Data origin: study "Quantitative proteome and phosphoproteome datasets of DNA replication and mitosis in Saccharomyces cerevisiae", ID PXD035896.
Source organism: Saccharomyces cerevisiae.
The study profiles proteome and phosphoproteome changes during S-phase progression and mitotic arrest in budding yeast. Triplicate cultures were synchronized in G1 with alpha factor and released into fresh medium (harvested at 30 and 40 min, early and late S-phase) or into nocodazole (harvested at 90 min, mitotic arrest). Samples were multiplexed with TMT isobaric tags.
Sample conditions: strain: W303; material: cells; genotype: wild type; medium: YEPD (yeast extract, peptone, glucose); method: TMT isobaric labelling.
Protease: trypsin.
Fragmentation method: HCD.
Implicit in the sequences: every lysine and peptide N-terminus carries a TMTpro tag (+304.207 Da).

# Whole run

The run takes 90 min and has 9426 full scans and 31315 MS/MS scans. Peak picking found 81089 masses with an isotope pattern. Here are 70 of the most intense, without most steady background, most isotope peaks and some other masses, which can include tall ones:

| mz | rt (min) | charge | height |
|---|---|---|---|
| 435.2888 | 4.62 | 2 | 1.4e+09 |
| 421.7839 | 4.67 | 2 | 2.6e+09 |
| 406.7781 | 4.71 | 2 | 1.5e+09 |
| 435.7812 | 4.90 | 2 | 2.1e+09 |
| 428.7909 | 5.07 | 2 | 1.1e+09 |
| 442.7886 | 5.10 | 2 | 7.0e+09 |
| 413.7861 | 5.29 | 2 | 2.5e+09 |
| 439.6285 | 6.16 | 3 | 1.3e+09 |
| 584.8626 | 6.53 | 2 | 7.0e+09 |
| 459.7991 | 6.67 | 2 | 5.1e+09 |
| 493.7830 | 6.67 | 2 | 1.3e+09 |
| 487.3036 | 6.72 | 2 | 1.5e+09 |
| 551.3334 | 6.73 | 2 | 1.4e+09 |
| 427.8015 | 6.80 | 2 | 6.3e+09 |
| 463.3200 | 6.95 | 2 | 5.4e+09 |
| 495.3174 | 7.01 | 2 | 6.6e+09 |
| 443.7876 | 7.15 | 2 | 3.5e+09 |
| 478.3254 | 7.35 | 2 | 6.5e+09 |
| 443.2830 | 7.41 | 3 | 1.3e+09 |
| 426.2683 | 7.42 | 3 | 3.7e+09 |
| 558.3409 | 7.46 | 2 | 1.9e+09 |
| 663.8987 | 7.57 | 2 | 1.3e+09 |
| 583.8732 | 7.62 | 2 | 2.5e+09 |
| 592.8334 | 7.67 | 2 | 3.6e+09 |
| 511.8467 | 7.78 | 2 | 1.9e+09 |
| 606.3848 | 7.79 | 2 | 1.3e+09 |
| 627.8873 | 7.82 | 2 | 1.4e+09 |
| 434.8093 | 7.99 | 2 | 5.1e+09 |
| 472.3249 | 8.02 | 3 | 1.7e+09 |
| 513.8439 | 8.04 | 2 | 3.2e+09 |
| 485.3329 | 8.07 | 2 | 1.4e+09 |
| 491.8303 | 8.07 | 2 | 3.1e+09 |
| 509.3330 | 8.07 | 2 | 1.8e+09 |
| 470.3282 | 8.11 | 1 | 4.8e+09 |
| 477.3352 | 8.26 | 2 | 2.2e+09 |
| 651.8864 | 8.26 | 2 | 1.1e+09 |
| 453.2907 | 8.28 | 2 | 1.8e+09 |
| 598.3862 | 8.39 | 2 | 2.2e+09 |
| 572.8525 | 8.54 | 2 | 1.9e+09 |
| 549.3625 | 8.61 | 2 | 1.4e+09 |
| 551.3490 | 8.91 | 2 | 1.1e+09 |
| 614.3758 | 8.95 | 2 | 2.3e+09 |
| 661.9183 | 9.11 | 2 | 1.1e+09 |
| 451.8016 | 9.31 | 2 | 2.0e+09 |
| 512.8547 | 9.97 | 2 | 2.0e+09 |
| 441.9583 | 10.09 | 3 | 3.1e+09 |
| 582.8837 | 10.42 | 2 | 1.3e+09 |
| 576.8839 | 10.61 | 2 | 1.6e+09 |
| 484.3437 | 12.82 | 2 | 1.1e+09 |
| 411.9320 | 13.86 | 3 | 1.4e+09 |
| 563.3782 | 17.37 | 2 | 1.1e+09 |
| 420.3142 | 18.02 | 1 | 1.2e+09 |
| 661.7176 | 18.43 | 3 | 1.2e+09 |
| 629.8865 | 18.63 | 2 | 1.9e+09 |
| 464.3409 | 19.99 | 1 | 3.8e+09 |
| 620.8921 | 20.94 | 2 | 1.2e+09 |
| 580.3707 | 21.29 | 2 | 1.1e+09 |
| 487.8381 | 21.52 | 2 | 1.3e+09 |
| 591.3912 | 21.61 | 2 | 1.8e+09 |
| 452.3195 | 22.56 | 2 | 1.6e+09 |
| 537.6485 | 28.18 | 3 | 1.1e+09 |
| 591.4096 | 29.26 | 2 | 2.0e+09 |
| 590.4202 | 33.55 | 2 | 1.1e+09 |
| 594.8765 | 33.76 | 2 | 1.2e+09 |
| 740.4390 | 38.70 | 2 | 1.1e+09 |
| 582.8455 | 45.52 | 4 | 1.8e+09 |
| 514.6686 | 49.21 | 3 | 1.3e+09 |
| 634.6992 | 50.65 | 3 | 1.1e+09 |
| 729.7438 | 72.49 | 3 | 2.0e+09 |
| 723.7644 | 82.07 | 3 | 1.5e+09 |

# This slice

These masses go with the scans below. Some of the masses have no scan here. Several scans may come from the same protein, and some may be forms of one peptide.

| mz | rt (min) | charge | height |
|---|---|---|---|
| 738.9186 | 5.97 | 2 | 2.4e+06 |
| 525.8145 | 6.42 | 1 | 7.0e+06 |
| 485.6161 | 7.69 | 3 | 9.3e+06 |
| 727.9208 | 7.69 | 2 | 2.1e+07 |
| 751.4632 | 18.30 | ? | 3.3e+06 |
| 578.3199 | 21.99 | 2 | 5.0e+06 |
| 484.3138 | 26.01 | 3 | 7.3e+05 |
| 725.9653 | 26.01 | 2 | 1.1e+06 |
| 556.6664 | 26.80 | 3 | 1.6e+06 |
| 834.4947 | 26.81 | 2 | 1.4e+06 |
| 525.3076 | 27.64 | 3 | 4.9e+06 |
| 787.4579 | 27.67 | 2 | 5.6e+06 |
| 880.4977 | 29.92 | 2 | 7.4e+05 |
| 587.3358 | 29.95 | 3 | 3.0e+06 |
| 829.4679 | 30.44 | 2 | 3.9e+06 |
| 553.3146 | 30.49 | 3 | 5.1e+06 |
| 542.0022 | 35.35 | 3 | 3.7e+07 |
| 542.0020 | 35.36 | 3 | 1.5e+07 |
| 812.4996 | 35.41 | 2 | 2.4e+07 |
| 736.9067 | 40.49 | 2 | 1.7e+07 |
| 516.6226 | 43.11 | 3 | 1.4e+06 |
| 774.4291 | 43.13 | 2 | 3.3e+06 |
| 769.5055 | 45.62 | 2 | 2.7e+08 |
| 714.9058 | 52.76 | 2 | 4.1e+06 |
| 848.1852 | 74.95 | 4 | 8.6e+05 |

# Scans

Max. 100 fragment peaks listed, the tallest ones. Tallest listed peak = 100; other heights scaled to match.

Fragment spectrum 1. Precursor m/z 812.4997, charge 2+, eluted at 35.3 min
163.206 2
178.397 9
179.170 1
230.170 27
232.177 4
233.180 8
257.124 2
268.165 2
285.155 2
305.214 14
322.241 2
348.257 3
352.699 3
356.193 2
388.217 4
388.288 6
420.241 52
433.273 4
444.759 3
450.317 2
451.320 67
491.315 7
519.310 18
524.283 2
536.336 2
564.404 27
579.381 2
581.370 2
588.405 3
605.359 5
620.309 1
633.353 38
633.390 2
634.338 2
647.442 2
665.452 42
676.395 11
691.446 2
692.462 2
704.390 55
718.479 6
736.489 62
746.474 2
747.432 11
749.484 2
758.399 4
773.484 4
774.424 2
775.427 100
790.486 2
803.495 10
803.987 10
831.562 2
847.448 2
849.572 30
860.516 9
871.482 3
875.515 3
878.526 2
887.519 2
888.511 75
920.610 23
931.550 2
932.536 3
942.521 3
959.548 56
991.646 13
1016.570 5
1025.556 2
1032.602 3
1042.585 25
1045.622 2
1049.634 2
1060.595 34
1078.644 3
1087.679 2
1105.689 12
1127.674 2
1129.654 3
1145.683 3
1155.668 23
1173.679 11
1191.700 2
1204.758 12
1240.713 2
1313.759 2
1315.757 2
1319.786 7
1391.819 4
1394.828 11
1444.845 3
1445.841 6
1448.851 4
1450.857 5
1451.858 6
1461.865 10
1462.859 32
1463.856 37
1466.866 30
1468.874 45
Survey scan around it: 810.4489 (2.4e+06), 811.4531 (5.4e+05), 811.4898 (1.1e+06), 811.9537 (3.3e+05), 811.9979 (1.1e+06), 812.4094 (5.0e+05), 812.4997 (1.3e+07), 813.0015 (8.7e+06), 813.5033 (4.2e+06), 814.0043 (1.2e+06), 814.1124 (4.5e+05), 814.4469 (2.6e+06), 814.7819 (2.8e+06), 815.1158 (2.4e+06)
Putative peptide: QISLEGLQK 90%
Interpreted peaks: 451.320 is y1; 1155.668 is b8-H2O; 305.214 is tag ion; 1173.679 is b8; 803.987 is precursor-NH3 2+; 803.495 is precursor-H2O 2+; 860.516 is y5-H2O; 718.479 is a4; 433.273 is b1; 875.515 is b5; 1145.683 is a8; 1078.644 is y7; 932.536 is b6; 692.462 is y3; 633.390 is b3; 749.484 is y4; 878.526 is y5; 1045.622 is b7; 746.474 is b4; 579.381 is y2

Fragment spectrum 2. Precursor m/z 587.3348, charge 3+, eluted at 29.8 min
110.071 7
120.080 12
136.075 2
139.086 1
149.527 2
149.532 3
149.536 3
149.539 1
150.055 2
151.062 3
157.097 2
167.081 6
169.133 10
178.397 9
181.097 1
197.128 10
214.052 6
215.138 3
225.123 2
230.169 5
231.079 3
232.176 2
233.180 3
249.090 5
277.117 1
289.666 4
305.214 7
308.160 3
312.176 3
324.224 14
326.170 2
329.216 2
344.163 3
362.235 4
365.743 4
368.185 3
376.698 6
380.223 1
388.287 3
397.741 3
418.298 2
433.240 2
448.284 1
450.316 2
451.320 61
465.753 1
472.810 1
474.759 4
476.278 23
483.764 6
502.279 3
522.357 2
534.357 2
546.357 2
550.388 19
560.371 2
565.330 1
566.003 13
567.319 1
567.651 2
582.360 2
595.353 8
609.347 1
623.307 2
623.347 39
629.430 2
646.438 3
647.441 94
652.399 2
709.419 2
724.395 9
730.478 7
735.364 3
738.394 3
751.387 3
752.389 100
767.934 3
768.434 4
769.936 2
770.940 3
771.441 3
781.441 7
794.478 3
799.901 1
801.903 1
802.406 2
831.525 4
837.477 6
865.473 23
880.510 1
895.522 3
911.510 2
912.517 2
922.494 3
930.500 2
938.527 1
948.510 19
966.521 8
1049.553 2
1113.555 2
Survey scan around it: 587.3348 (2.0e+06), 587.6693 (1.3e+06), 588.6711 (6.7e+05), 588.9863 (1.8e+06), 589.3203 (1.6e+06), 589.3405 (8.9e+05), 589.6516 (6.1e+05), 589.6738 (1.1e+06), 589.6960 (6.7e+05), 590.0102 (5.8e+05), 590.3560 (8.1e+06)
Putative peptide: GNFEITM[Oxidation]PVK 99%
Interpreted peaks: 752.389 is b4; 647.441 is y3; 451.320 is y1; 623.347 is b3; 865.473 is b5; 476.278 is b2; 550.388 is y2; 948.510 is b6-H2O; 324.224 is y3 2+; 566.003 is precursor-CH4SO 3+; 120.080 is imm. F; 197.128 is int(PV); 169.133 is int(PV-CO); 724.395 is a4; 966.521 is b6; 595.353 is a3; 730.478 is y4-CH4SO; 305.214 is tag ion; 837.477 is a5; 249.090 is int(TM[Oxidation]); 365.743 is y4-CH4SO 2+; 831.525 is y5-CH4SO; 362.235 is b1; 344.163 is int(M[Oxidation]PV); 215.138 is int(IT); 794.478 is y4; 735.364 is b4-NH3; 895.522 is y5; 397.741 is y4 2+; 231.079 is int(TM[Oxidation]-H2O); 1113.555 is b7; 1049.553 is b7-CH4SO; 629.430 is y3-H2O; 938.527 is a6; 277.117 is int(FE); 448.284 is a2

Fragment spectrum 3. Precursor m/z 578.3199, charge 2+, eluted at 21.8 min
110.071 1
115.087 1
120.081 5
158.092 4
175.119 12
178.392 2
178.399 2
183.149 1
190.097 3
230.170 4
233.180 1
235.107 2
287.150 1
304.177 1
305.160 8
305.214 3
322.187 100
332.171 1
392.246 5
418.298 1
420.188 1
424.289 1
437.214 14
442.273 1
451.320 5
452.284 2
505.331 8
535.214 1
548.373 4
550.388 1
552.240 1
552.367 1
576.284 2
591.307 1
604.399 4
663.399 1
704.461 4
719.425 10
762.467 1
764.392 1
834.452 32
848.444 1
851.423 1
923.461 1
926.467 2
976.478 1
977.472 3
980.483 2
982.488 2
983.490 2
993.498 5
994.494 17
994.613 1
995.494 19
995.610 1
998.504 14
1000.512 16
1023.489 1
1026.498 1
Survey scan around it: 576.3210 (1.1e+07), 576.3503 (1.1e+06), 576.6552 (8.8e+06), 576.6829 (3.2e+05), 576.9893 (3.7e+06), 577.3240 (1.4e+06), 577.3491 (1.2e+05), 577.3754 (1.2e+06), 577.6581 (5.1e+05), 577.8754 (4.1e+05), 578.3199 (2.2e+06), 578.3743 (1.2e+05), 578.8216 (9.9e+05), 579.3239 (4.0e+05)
Putative peptide: SLVDDFR 99%
Interpreted peaks: 322.187 is y2; 834.452 is b5; 437.214 is y3; 175.119 is y1; 719.425 is b4; 305.160 is y2-NH3; 505.331 is b2; 392.246 is b1; 120.081 is imm. F; 604.399 is b3; 158.092 is y1-NH3; 305.214 is tag ion; 552.240 is y4; 535.214 is y4-NH3; 764.392 is y6; 420.188 is y3-NH3; 304.177 is y2-H2O

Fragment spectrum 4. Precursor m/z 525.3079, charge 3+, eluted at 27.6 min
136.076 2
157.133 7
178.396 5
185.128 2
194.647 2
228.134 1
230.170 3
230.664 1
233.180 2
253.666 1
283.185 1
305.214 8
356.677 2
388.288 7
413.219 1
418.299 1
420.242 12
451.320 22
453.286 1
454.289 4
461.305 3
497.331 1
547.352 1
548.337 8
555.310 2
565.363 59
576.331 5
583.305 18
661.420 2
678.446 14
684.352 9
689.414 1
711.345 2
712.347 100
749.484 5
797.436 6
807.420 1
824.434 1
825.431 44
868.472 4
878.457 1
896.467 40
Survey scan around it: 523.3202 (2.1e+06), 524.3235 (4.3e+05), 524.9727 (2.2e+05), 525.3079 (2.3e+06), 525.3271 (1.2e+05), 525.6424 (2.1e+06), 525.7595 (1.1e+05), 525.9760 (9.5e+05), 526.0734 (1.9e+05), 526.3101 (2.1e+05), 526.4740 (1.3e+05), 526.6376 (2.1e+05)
Putative peptide: DYELAINK 99%
Interpreted peaks: 712.347 is b3; 565.363 is y2; 825.431 is b4; 896.467 is b5; 451.320 is y1; 583.305 is b2; 678.446 is y3; 420.242 is b1; 684.352 is a3; 548.337 is y2-NH3; 305.214 is tag ion; 157.133 is int(LA-CO); 797.436 is a4; 749.484 is y4; 868.472 is a5; 136.076 is imm. Y; 185.128 is int(LA); 555.310 is a2; 661.420 is y3-NH3; 228.134 is int(IN); 547.352 is y2-H2O; 807.420 is b4-H2O; 878.457 is b5-H2O; 283.185 is y2 2+

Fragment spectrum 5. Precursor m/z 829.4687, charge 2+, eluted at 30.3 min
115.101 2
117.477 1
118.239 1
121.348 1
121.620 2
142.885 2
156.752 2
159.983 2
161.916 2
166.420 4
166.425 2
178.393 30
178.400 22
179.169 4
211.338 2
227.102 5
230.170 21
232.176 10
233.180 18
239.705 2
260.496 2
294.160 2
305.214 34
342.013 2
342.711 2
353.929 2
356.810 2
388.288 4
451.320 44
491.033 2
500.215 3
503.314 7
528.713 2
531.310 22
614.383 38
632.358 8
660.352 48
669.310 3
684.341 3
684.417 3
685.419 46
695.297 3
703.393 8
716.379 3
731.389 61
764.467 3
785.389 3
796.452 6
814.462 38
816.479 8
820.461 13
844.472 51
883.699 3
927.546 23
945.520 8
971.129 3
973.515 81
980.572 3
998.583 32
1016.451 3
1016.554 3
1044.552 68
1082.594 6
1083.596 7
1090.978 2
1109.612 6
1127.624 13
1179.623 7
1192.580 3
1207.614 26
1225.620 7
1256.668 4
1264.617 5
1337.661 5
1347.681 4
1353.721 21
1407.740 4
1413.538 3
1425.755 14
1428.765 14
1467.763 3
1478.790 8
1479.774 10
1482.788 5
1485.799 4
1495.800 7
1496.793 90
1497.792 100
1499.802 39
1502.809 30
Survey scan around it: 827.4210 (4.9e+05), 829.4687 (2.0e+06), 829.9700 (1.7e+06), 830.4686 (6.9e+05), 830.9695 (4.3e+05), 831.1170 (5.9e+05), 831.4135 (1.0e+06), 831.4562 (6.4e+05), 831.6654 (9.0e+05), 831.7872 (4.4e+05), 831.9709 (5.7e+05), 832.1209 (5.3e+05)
Putative peptide: PEEALEAYK 99%
Interpreted peaks: 973.515 is b6; 1044.552 is b7; 731.389 is b4; 844.472 is b5; 660.352 is b3; 685.419 is y3; 451.320 is y1; 814.462 is y4; 614.383 is y2; 305.214 is tag ion; 998.583 is y6; 1207.614 is b8; 927.546 is y5; 531.310 is b2; 820.461 is precursor-H2O 2+; 1127.624 is y7; 632.358 is a3; 945.520 is a6; 703.393 is a4; 816.479 is a5; 503.314 is a2; 1179.623 is a8; 796.452 is y4-H2O; 1109.612 is y7-H2O; 1256.668 is y8; 980.572 is y6-H2O; 1016.554 is a7

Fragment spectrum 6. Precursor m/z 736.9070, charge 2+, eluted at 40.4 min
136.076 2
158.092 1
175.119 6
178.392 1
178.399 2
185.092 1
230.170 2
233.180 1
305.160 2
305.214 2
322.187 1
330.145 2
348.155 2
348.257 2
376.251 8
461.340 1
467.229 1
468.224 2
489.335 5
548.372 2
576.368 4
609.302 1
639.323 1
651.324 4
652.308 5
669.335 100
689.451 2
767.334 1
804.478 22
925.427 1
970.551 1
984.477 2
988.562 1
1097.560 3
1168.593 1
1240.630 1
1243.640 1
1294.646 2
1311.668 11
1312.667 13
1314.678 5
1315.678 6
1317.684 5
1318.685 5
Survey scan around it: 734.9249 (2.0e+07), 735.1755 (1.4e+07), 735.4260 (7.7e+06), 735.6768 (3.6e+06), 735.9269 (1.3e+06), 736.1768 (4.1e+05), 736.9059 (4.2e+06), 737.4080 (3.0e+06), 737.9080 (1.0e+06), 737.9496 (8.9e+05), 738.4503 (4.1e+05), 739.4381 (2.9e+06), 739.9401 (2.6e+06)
Putative peptide: AISIDPSYFR 99%
Interpreted peaks: 669.335 is y5; 804.478 is b5; 376.251 is b1; 175.119 is y1; 652.308 is y5-NH3; 489.335 is b2; 651.324 is y5-H2O; 576.368 is b3; 1097.560 is y9; 136.076 is imm. Y; 689.451 is b4; 348.155 is int(PSY); 305.160 is y2-NH3; 548.372 is a3; 348.257 is a1; 305.214 is tag ion; 330.145 is int(PSY-H2O); 984.477 is y8; 468.224 is y3-NH3; 988.562 is b7; 185.092 is int(PS); 322.187 is y2; 970.551 is b7-H2O; 158.092 is y1-NH3; 767.334 is y6-NH3; 461.340 is a2

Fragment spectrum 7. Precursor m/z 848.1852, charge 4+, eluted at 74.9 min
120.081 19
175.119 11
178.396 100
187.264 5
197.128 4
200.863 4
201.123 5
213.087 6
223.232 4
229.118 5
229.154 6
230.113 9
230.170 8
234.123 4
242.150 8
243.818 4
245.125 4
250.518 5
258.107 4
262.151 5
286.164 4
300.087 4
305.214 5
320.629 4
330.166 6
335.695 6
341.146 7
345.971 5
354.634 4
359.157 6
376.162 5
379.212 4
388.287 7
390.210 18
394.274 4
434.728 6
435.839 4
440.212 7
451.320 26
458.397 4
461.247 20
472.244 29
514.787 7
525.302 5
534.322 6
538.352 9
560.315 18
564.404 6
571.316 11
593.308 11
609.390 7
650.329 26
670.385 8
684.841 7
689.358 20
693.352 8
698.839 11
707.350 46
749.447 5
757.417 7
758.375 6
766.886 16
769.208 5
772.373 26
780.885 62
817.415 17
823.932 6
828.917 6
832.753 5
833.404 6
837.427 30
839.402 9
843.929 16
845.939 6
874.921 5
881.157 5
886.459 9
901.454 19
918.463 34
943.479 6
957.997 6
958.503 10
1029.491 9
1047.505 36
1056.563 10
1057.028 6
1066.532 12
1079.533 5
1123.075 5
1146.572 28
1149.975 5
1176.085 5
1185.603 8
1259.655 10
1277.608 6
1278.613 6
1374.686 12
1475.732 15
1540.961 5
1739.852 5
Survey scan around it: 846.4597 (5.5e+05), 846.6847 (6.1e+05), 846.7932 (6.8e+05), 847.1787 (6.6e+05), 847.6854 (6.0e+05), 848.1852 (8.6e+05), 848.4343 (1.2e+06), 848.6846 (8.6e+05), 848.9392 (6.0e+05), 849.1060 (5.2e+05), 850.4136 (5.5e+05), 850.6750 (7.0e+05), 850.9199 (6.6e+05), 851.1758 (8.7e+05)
Putative peptide: EHVSEGIENNFLQITDLVETQEVAGASR 99%
Interpreted peaks: 780.885 is b11 2+; 707.350 is b10 2+; 1047.505 is y10; 918.463 is y9; 837.427 is b12 2+; 472.244 is b6 2+; 1146.572 is y11; 650.329 is b9 2+; 772.373 is b11-NH3 2+; 689.358 is y7; 461.247 is y5; 120.081 is imm. F; 901.454 is b13 2+; 560.315 is y6; 390.210 is y4; 817.415 is y8; 843.929 is precursor-NH3 4+; 1475.732 is y14; 1374.686 is y13; 698.839 is b10-NH3 2+; 571.316 is b2; 593.308 is b8 2+; 175.119 is y1; 1056.563 is b7; 1259.655 is y12; 958.503 is b14 2+ isotope; 1029.491 is y10-H2O; 230.113 is int(TQ); 886.459 is b5; 242.150 is int(LQ); 670.385 is b3; 1185.603 is b8; 757.417 is b4; 341.146 is int(ETQ-H2O); 828.917 is b12-NH3 2+; 330.166 is int(ITD); 1057.028 is b16-H2O 2+; 957.997 is b14 2+; 335.695 is b3 2+; 434.728 is b5-H2O 2+; 943.479 is b6; 359.157 is int(ETQ); 305.214 is tag ion; 201.123 is int(DL-CO); 229.118 is int(DL); 262.151 is y2; 376.162 is int(NNF); 245.125 is y2-NH3; 379.212 is b4 2+; 286.164 is b2 2+; 258.107 is int(QE)

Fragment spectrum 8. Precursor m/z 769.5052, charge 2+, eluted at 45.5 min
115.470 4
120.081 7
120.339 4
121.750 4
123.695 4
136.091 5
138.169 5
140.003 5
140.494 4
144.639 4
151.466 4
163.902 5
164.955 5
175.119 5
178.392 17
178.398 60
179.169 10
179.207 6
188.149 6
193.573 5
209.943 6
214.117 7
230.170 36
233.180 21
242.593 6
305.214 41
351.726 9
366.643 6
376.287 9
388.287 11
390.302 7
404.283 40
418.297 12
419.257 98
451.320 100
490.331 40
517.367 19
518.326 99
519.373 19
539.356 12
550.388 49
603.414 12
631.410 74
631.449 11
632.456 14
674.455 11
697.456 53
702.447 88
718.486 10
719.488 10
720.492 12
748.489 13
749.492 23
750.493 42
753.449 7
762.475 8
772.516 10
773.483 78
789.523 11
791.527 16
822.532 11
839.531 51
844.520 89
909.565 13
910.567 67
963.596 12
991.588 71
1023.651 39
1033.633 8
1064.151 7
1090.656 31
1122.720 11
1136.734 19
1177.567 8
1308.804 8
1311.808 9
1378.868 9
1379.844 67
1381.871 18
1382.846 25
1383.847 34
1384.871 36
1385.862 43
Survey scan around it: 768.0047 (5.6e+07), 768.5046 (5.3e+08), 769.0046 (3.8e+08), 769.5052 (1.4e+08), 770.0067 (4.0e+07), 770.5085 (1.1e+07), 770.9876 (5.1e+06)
Putative peptide: unidentified

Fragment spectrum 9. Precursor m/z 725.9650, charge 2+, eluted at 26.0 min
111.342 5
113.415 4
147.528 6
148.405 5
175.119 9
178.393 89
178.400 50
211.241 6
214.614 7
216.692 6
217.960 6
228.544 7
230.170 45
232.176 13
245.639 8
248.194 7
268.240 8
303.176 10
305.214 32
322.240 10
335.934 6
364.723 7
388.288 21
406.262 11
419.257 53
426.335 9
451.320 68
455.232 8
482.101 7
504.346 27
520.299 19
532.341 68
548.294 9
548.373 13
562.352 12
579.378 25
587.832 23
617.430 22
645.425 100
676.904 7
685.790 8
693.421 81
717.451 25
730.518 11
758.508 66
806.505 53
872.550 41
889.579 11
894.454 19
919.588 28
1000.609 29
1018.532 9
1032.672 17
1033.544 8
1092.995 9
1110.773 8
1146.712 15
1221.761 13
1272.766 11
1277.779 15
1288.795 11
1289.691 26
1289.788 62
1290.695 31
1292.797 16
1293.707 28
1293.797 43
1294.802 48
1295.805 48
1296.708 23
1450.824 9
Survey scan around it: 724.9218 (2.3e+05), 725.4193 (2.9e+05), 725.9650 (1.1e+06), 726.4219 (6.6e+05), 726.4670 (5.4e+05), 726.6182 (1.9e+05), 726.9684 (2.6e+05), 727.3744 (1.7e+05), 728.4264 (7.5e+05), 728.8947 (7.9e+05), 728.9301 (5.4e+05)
Putative peptide: NLLLNQK 99%
Interpreted peaks: 645.425 is b3; 693.421 is y3; 451.320 is y1; 532.341 is b2; 758.508 is b4; 806.505 is y4; 419.257 is b1; 872.550 is b5; 305.214 is tag ion; 1000.609 is b6; 919.588 is y5; 504.346 is a2; 717.451 is precursor-NH3 2+; 579.378 is y2; 617.430 is a3; 1032.672 is y6; 562.352 is y2-NH3; 730.518 is a4

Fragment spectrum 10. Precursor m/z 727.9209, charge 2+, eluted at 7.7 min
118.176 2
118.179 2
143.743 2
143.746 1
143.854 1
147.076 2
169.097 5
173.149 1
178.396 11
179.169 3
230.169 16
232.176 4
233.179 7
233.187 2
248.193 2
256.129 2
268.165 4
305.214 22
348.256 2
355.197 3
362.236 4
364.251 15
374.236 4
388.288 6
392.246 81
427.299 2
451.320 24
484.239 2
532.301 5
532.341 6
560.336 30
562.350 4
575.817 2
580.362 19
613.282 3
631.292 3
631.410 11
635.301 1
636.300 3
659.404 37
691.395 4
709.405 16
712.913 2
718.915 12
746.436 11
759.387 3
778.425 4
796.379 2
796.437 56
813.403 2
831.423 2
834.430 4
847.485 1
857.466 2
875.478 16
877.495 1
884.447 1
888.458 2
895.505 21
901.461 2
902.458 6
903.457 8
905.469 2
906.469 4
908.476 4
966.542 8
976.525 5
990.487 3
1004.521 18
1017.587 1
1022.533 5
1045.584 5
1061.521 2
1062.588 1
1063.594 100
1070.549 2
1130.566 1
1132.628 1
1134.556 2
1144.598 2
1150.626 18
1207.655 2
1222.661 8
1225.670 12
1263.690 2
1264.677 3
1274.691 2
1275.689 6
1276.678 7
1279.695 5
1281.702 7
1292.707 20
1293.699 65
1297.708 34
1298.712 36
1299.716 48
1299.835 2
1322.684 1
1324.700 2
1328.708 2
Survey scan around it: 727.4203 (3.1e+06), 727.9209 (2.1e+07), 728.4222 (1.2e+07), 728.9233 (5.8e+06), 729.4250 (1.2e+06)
Putative peptide: SPAVSEEK 99%
Interpreted peaks: 1063.594 is y7; 392.246 is b1; 796.437 is y4; 659.404 is b4; 560.336 is b3; 451.320 is y1; 305.214 is tag ion; 895.505 is y5; 580.362 is y2; 1004.521 is b7; 875.478 is b6; 709.405 is y3; 364.251 is a1; 718.915 is precursor-H2O 2+; 631.410 is a4; 746.436 is b5; 966.542 is y6; 532.341 is a3; 169.097 is int(PA); 1045.584 is y7-H2O; 976.525 is a7; 532.301 is y7 2+; 268.165 is int(PAV); 562.350 is y2-H2O; 778.425 is y4-H2O; 691.395 is y3-H2O; 613.282 is int(PAVSEE); 355.197 is int(PAVS); 484.239 is int(PAVSE); 857.466 is b6-H2O; 877.495 is y5-H2O; 847.485 is a6

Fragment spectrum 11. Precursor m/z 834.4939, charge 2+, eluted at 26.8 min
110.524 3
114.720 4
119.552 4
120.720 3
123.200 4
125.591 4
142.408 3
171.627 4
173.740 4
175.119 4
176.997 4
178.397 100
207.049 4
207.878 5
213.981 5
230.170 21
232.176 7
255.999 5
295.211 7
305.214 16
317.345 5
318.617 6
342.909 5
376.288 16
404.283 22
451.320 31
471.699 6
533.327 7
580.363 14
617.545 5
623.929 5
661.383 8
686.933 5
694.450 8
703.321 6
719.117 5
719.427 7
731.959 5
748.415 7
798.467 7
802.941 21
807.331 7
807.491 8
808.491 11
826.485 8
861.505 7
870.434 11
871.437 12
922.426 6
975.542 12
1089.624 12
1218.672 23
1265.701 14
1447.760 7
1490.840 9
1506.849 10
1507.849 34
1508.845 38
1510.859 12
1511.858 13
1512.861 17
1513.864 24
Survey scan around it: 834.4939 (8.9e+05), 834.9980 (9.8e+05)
Putative peptide: VEQSLNLEK 99%
Interpreted peaks: 451.320 is y1; 404.283 is b1; 376.288 is a1; 305.214 is tag ion; 580.363 is y2; 975.542 is b6; 807.491 is y4; 661.383 is b3; 861.505 is b5; 748.415 is b4; 533.327 is b2

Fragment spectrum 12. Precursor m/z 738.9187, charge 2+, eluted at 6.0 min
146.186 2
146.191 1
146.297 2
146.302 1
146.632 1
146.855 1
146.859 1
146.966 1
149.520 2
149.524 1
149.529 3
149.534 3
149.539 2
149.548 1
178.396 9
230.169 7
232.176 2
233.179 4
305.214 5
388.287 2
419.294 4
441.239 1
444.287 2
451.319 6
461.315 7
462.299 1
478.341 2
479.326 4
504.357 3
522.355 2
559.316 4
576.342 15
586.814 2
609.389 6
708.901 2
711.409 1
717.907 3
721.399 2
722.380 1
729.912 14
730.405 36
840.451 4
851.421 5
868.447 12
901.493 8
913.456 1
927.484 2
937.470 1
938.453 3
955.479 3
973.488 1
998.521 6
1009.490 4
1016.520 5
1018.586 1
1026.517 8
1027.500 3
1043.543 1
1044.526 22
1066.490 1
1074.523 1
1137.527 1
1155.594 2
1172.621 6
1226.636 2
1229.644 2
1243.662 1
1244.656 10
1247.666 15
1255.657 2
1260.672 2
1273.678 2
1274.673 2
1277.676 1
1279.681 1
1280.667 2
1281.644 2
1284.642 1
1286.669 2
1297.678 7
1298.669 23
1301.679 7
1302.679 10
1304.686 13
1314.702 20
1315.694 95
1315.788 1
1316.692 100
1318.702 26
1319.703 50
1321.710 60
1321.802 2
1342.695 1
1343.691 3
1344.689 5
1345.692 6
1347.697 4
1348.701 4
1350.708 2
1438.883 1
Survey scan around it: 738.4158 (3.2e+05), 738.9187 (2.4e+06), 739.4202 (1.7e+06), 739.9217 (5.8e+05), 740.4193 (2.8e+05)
Putative peptide: RDYESAK 98%
Interpreted peaks: 730.405 is precursor-NH3 2+; 576.342 is b2; 729.912 is precursor-H2O 2+; 868.447 is b4; 1026.517 is b6; 901.493 is y5; 461.315 is b1; 998.521 is a6; 451.319 is y1; 609.389 is y3; 305.214 is tag ion; 851.421 is b4-NH3; 1016.520 is y6; 559.316 is b2-NH3; 1009.490 is b6-NH3; 840.451 is a4; 955.479 is b5; 938.453 is b5-NH3; 721.399 is b3-H2O; 522.355 is y2; 927.484 is a5; 722.380 is b3-NH3; 711.409 is a3; 937.470 is b5-H2O

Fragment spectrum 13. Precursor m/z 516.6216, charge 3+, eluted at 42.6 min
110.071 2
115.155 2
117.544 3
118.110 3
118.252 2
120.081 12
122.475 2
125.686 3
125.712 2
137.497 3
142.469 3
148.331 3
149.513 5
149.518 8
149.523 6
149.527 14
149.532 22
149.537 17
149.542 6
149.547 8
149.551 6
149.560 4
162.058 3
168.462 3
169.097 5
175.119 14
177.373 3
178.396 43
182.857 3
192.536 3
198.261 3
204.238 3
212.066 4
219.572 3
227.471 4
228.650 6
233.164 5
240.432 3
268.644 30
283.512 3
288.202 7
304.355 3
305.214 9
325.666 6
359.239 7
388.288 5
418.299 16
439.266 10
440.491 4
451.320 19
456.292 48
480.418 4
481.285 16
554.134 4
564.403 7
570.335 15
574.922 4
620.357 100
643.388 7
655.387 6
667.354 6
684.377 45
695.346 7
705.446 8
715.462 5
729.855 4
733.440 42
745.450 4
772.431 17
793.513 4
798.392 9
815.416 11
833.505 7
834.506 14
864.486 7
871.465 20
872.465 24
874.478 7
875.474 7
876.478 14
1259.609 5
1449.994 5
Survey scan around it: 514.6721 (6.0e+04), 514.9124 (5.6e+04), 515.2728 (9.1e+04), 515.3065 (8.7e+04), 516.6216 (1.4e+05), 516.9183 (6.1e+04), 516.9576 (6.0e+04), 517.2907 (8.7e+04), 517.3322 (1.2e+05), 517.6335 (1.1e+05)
Putative peptide: LSDLMNNPALR 99%
Interpreted peaks: 620.357 is b3; 456.292 is y4; 684.377 is y6; 733.440 is b4; 418.299 is b1; 570.335 is y5; 175.119 is y1; 815.416 is y7; 439.266 is y4-NH3; 798.392 is y7-NH3; 305.214 is tag ion; 705.446 is a4; 288.202 is y2; 359.239 is y3; 864.486 is b5; 667.354 is y6-NH3; 228.650 is y4 2+; 169.097 is int(PA)

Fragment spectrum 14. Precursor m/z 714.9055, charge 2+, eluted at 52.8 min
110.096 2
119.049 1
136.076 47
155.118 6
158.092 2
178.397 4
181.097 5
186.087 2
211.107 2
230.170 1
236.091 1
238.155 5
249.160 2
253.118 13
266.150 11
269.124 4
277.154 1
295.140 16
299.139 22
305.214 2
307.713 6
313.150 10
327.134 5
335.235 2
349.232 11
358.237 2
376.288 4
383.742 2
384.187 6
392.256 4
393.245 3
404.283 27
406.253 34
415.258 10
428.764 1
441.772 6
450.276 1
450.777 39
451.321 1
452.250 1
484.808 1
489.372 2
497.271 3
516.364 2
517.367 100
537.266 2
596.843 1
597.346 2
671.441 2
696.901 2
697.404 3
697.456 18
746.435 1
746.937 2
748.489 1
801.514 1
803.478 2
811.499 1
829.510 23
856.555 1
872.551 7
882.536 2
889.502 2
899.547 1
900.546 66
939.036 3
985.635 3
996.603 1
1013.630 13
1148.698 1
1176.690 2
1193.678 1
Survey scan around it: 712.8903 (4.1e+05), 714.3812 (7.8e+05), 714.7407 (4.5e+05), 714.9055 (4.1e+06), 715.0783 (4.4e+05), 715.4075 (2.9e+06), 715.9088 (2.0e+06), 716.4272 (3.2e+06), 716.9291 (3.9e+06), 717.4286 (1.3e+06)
Putative peptide: VLPTNAIYYA 99%
Interpreted peaks: 517.367 is b2; 900.546 is b6; 136.076 is imm. Y; 404.283 is b1; 829.510 is b5; 299.139 is int(YY-CO); 697.456 is b4-H2O; 295.140 is int(PTN-H2O); 1013.630 is b7; 253.118 is y2; 313.150 is int(PTN); 872.551 is a6; 384.187 is int(PTNA); 327.134 is int(YY); 376.288 is a1; 497.271 is int(PTNAI); 985.635 is a7; 489.372 is a2; 249.160 is int(IY-CO); 158.092 is int(NA-CO); 305.214 is tag ion; 1176.690 is b8; 186.087 is int(NA); 882.536 is b6-H2O; 801.514 is a5; 277.154 is int(IY); 1148.698 is a8; 811.499 is b5-H2O; 996.603 is b7-NH3

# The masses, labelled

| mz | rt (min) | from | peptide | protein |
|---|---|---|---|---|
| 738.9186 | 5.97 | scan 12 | RDYESAK | SGT2 |
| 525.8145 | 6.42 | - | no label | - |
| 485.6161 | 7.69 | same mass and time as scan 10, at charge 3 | SPAVSEEK | CRP1 |
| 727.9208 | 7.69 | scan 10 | SPAVSEEK | CRP1 |
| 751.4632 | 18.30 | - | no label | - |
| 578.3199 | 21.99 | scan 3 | SLVDDFR | RBG1 |
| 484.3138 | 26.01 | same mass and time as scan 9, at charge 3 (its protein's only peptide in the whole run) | NLLLNQK | EDC1 (rests on one peptide) |
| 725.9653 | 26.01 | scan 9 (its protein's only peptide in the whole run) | NLLLNQK | EDC1 (rests on one peptide) |
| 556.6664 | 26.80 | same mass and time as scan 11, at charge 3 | VEQSLNLEK | SGT2 |
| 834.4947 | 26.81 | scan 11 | VEQSLNLEK | SGT2 |
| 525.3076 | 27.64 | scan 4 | DYELAINK | SGT2 |
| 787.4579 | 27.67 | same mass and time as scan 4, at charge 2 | DYELAINK | SGT2 |
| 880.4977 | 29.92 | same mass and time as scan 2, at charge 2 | GNFEITM[Oxidation]PVK | CRP1 |
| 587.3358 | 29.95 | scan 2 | GNFEITM[Oxidation]PVK | CRP1 |
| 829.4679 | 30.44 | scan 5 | PEEALEAYK | SGT2 |
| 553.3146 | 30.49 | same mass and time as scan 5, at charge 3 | PEEALEAYK | SGT2 |
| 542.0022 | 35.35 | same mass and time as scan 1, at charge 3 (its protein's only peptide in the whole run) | QISLEGLQK | YET1 (rests on one peptide) |
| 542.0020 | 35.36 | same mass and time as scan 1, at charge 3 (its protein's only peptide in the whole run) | QISLEGLQK | YET1 (rests on one peptide) |
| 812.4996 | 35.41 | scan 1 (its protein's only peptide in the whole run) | QISLEGLQK | YET1 (rests on one peptide) |
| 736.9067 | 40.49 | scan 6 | AISIDPSYFR | SGT2 |
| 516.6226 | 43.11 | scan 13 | LSDLMNNPALR | SGT2 |
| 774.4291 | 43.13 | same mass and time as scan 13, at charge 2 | LSDLMNNPALR | SGT2 |
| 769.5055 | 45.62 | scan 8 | no label | - |
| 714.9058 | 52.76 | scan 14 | VLPTNAIYYA | SGT2 |
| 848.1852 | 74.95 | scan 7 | EHVSEGIENNFLQITDLVETQEVAGASR | CRP1 |

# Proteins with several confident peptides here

- Scans 2, 7 and 10: 3 peptides of Cruciform DNA-recognizing protein 1 (CRP1, P38845). These scans cover residues 41-50, 77-104 and 390-397 of its 465 residues.
- Scans 4, 5, 6, 11, 12, 13 and 14: 7 peptides of Small glutamine-rich tetratricopeptide repeat-containing protein 2 (SGT2, Q12118). These scans cover residues 117-124, 131-140, 162-171, 186-194, 210-216, 219-227 and 311-321 of its 346 residues.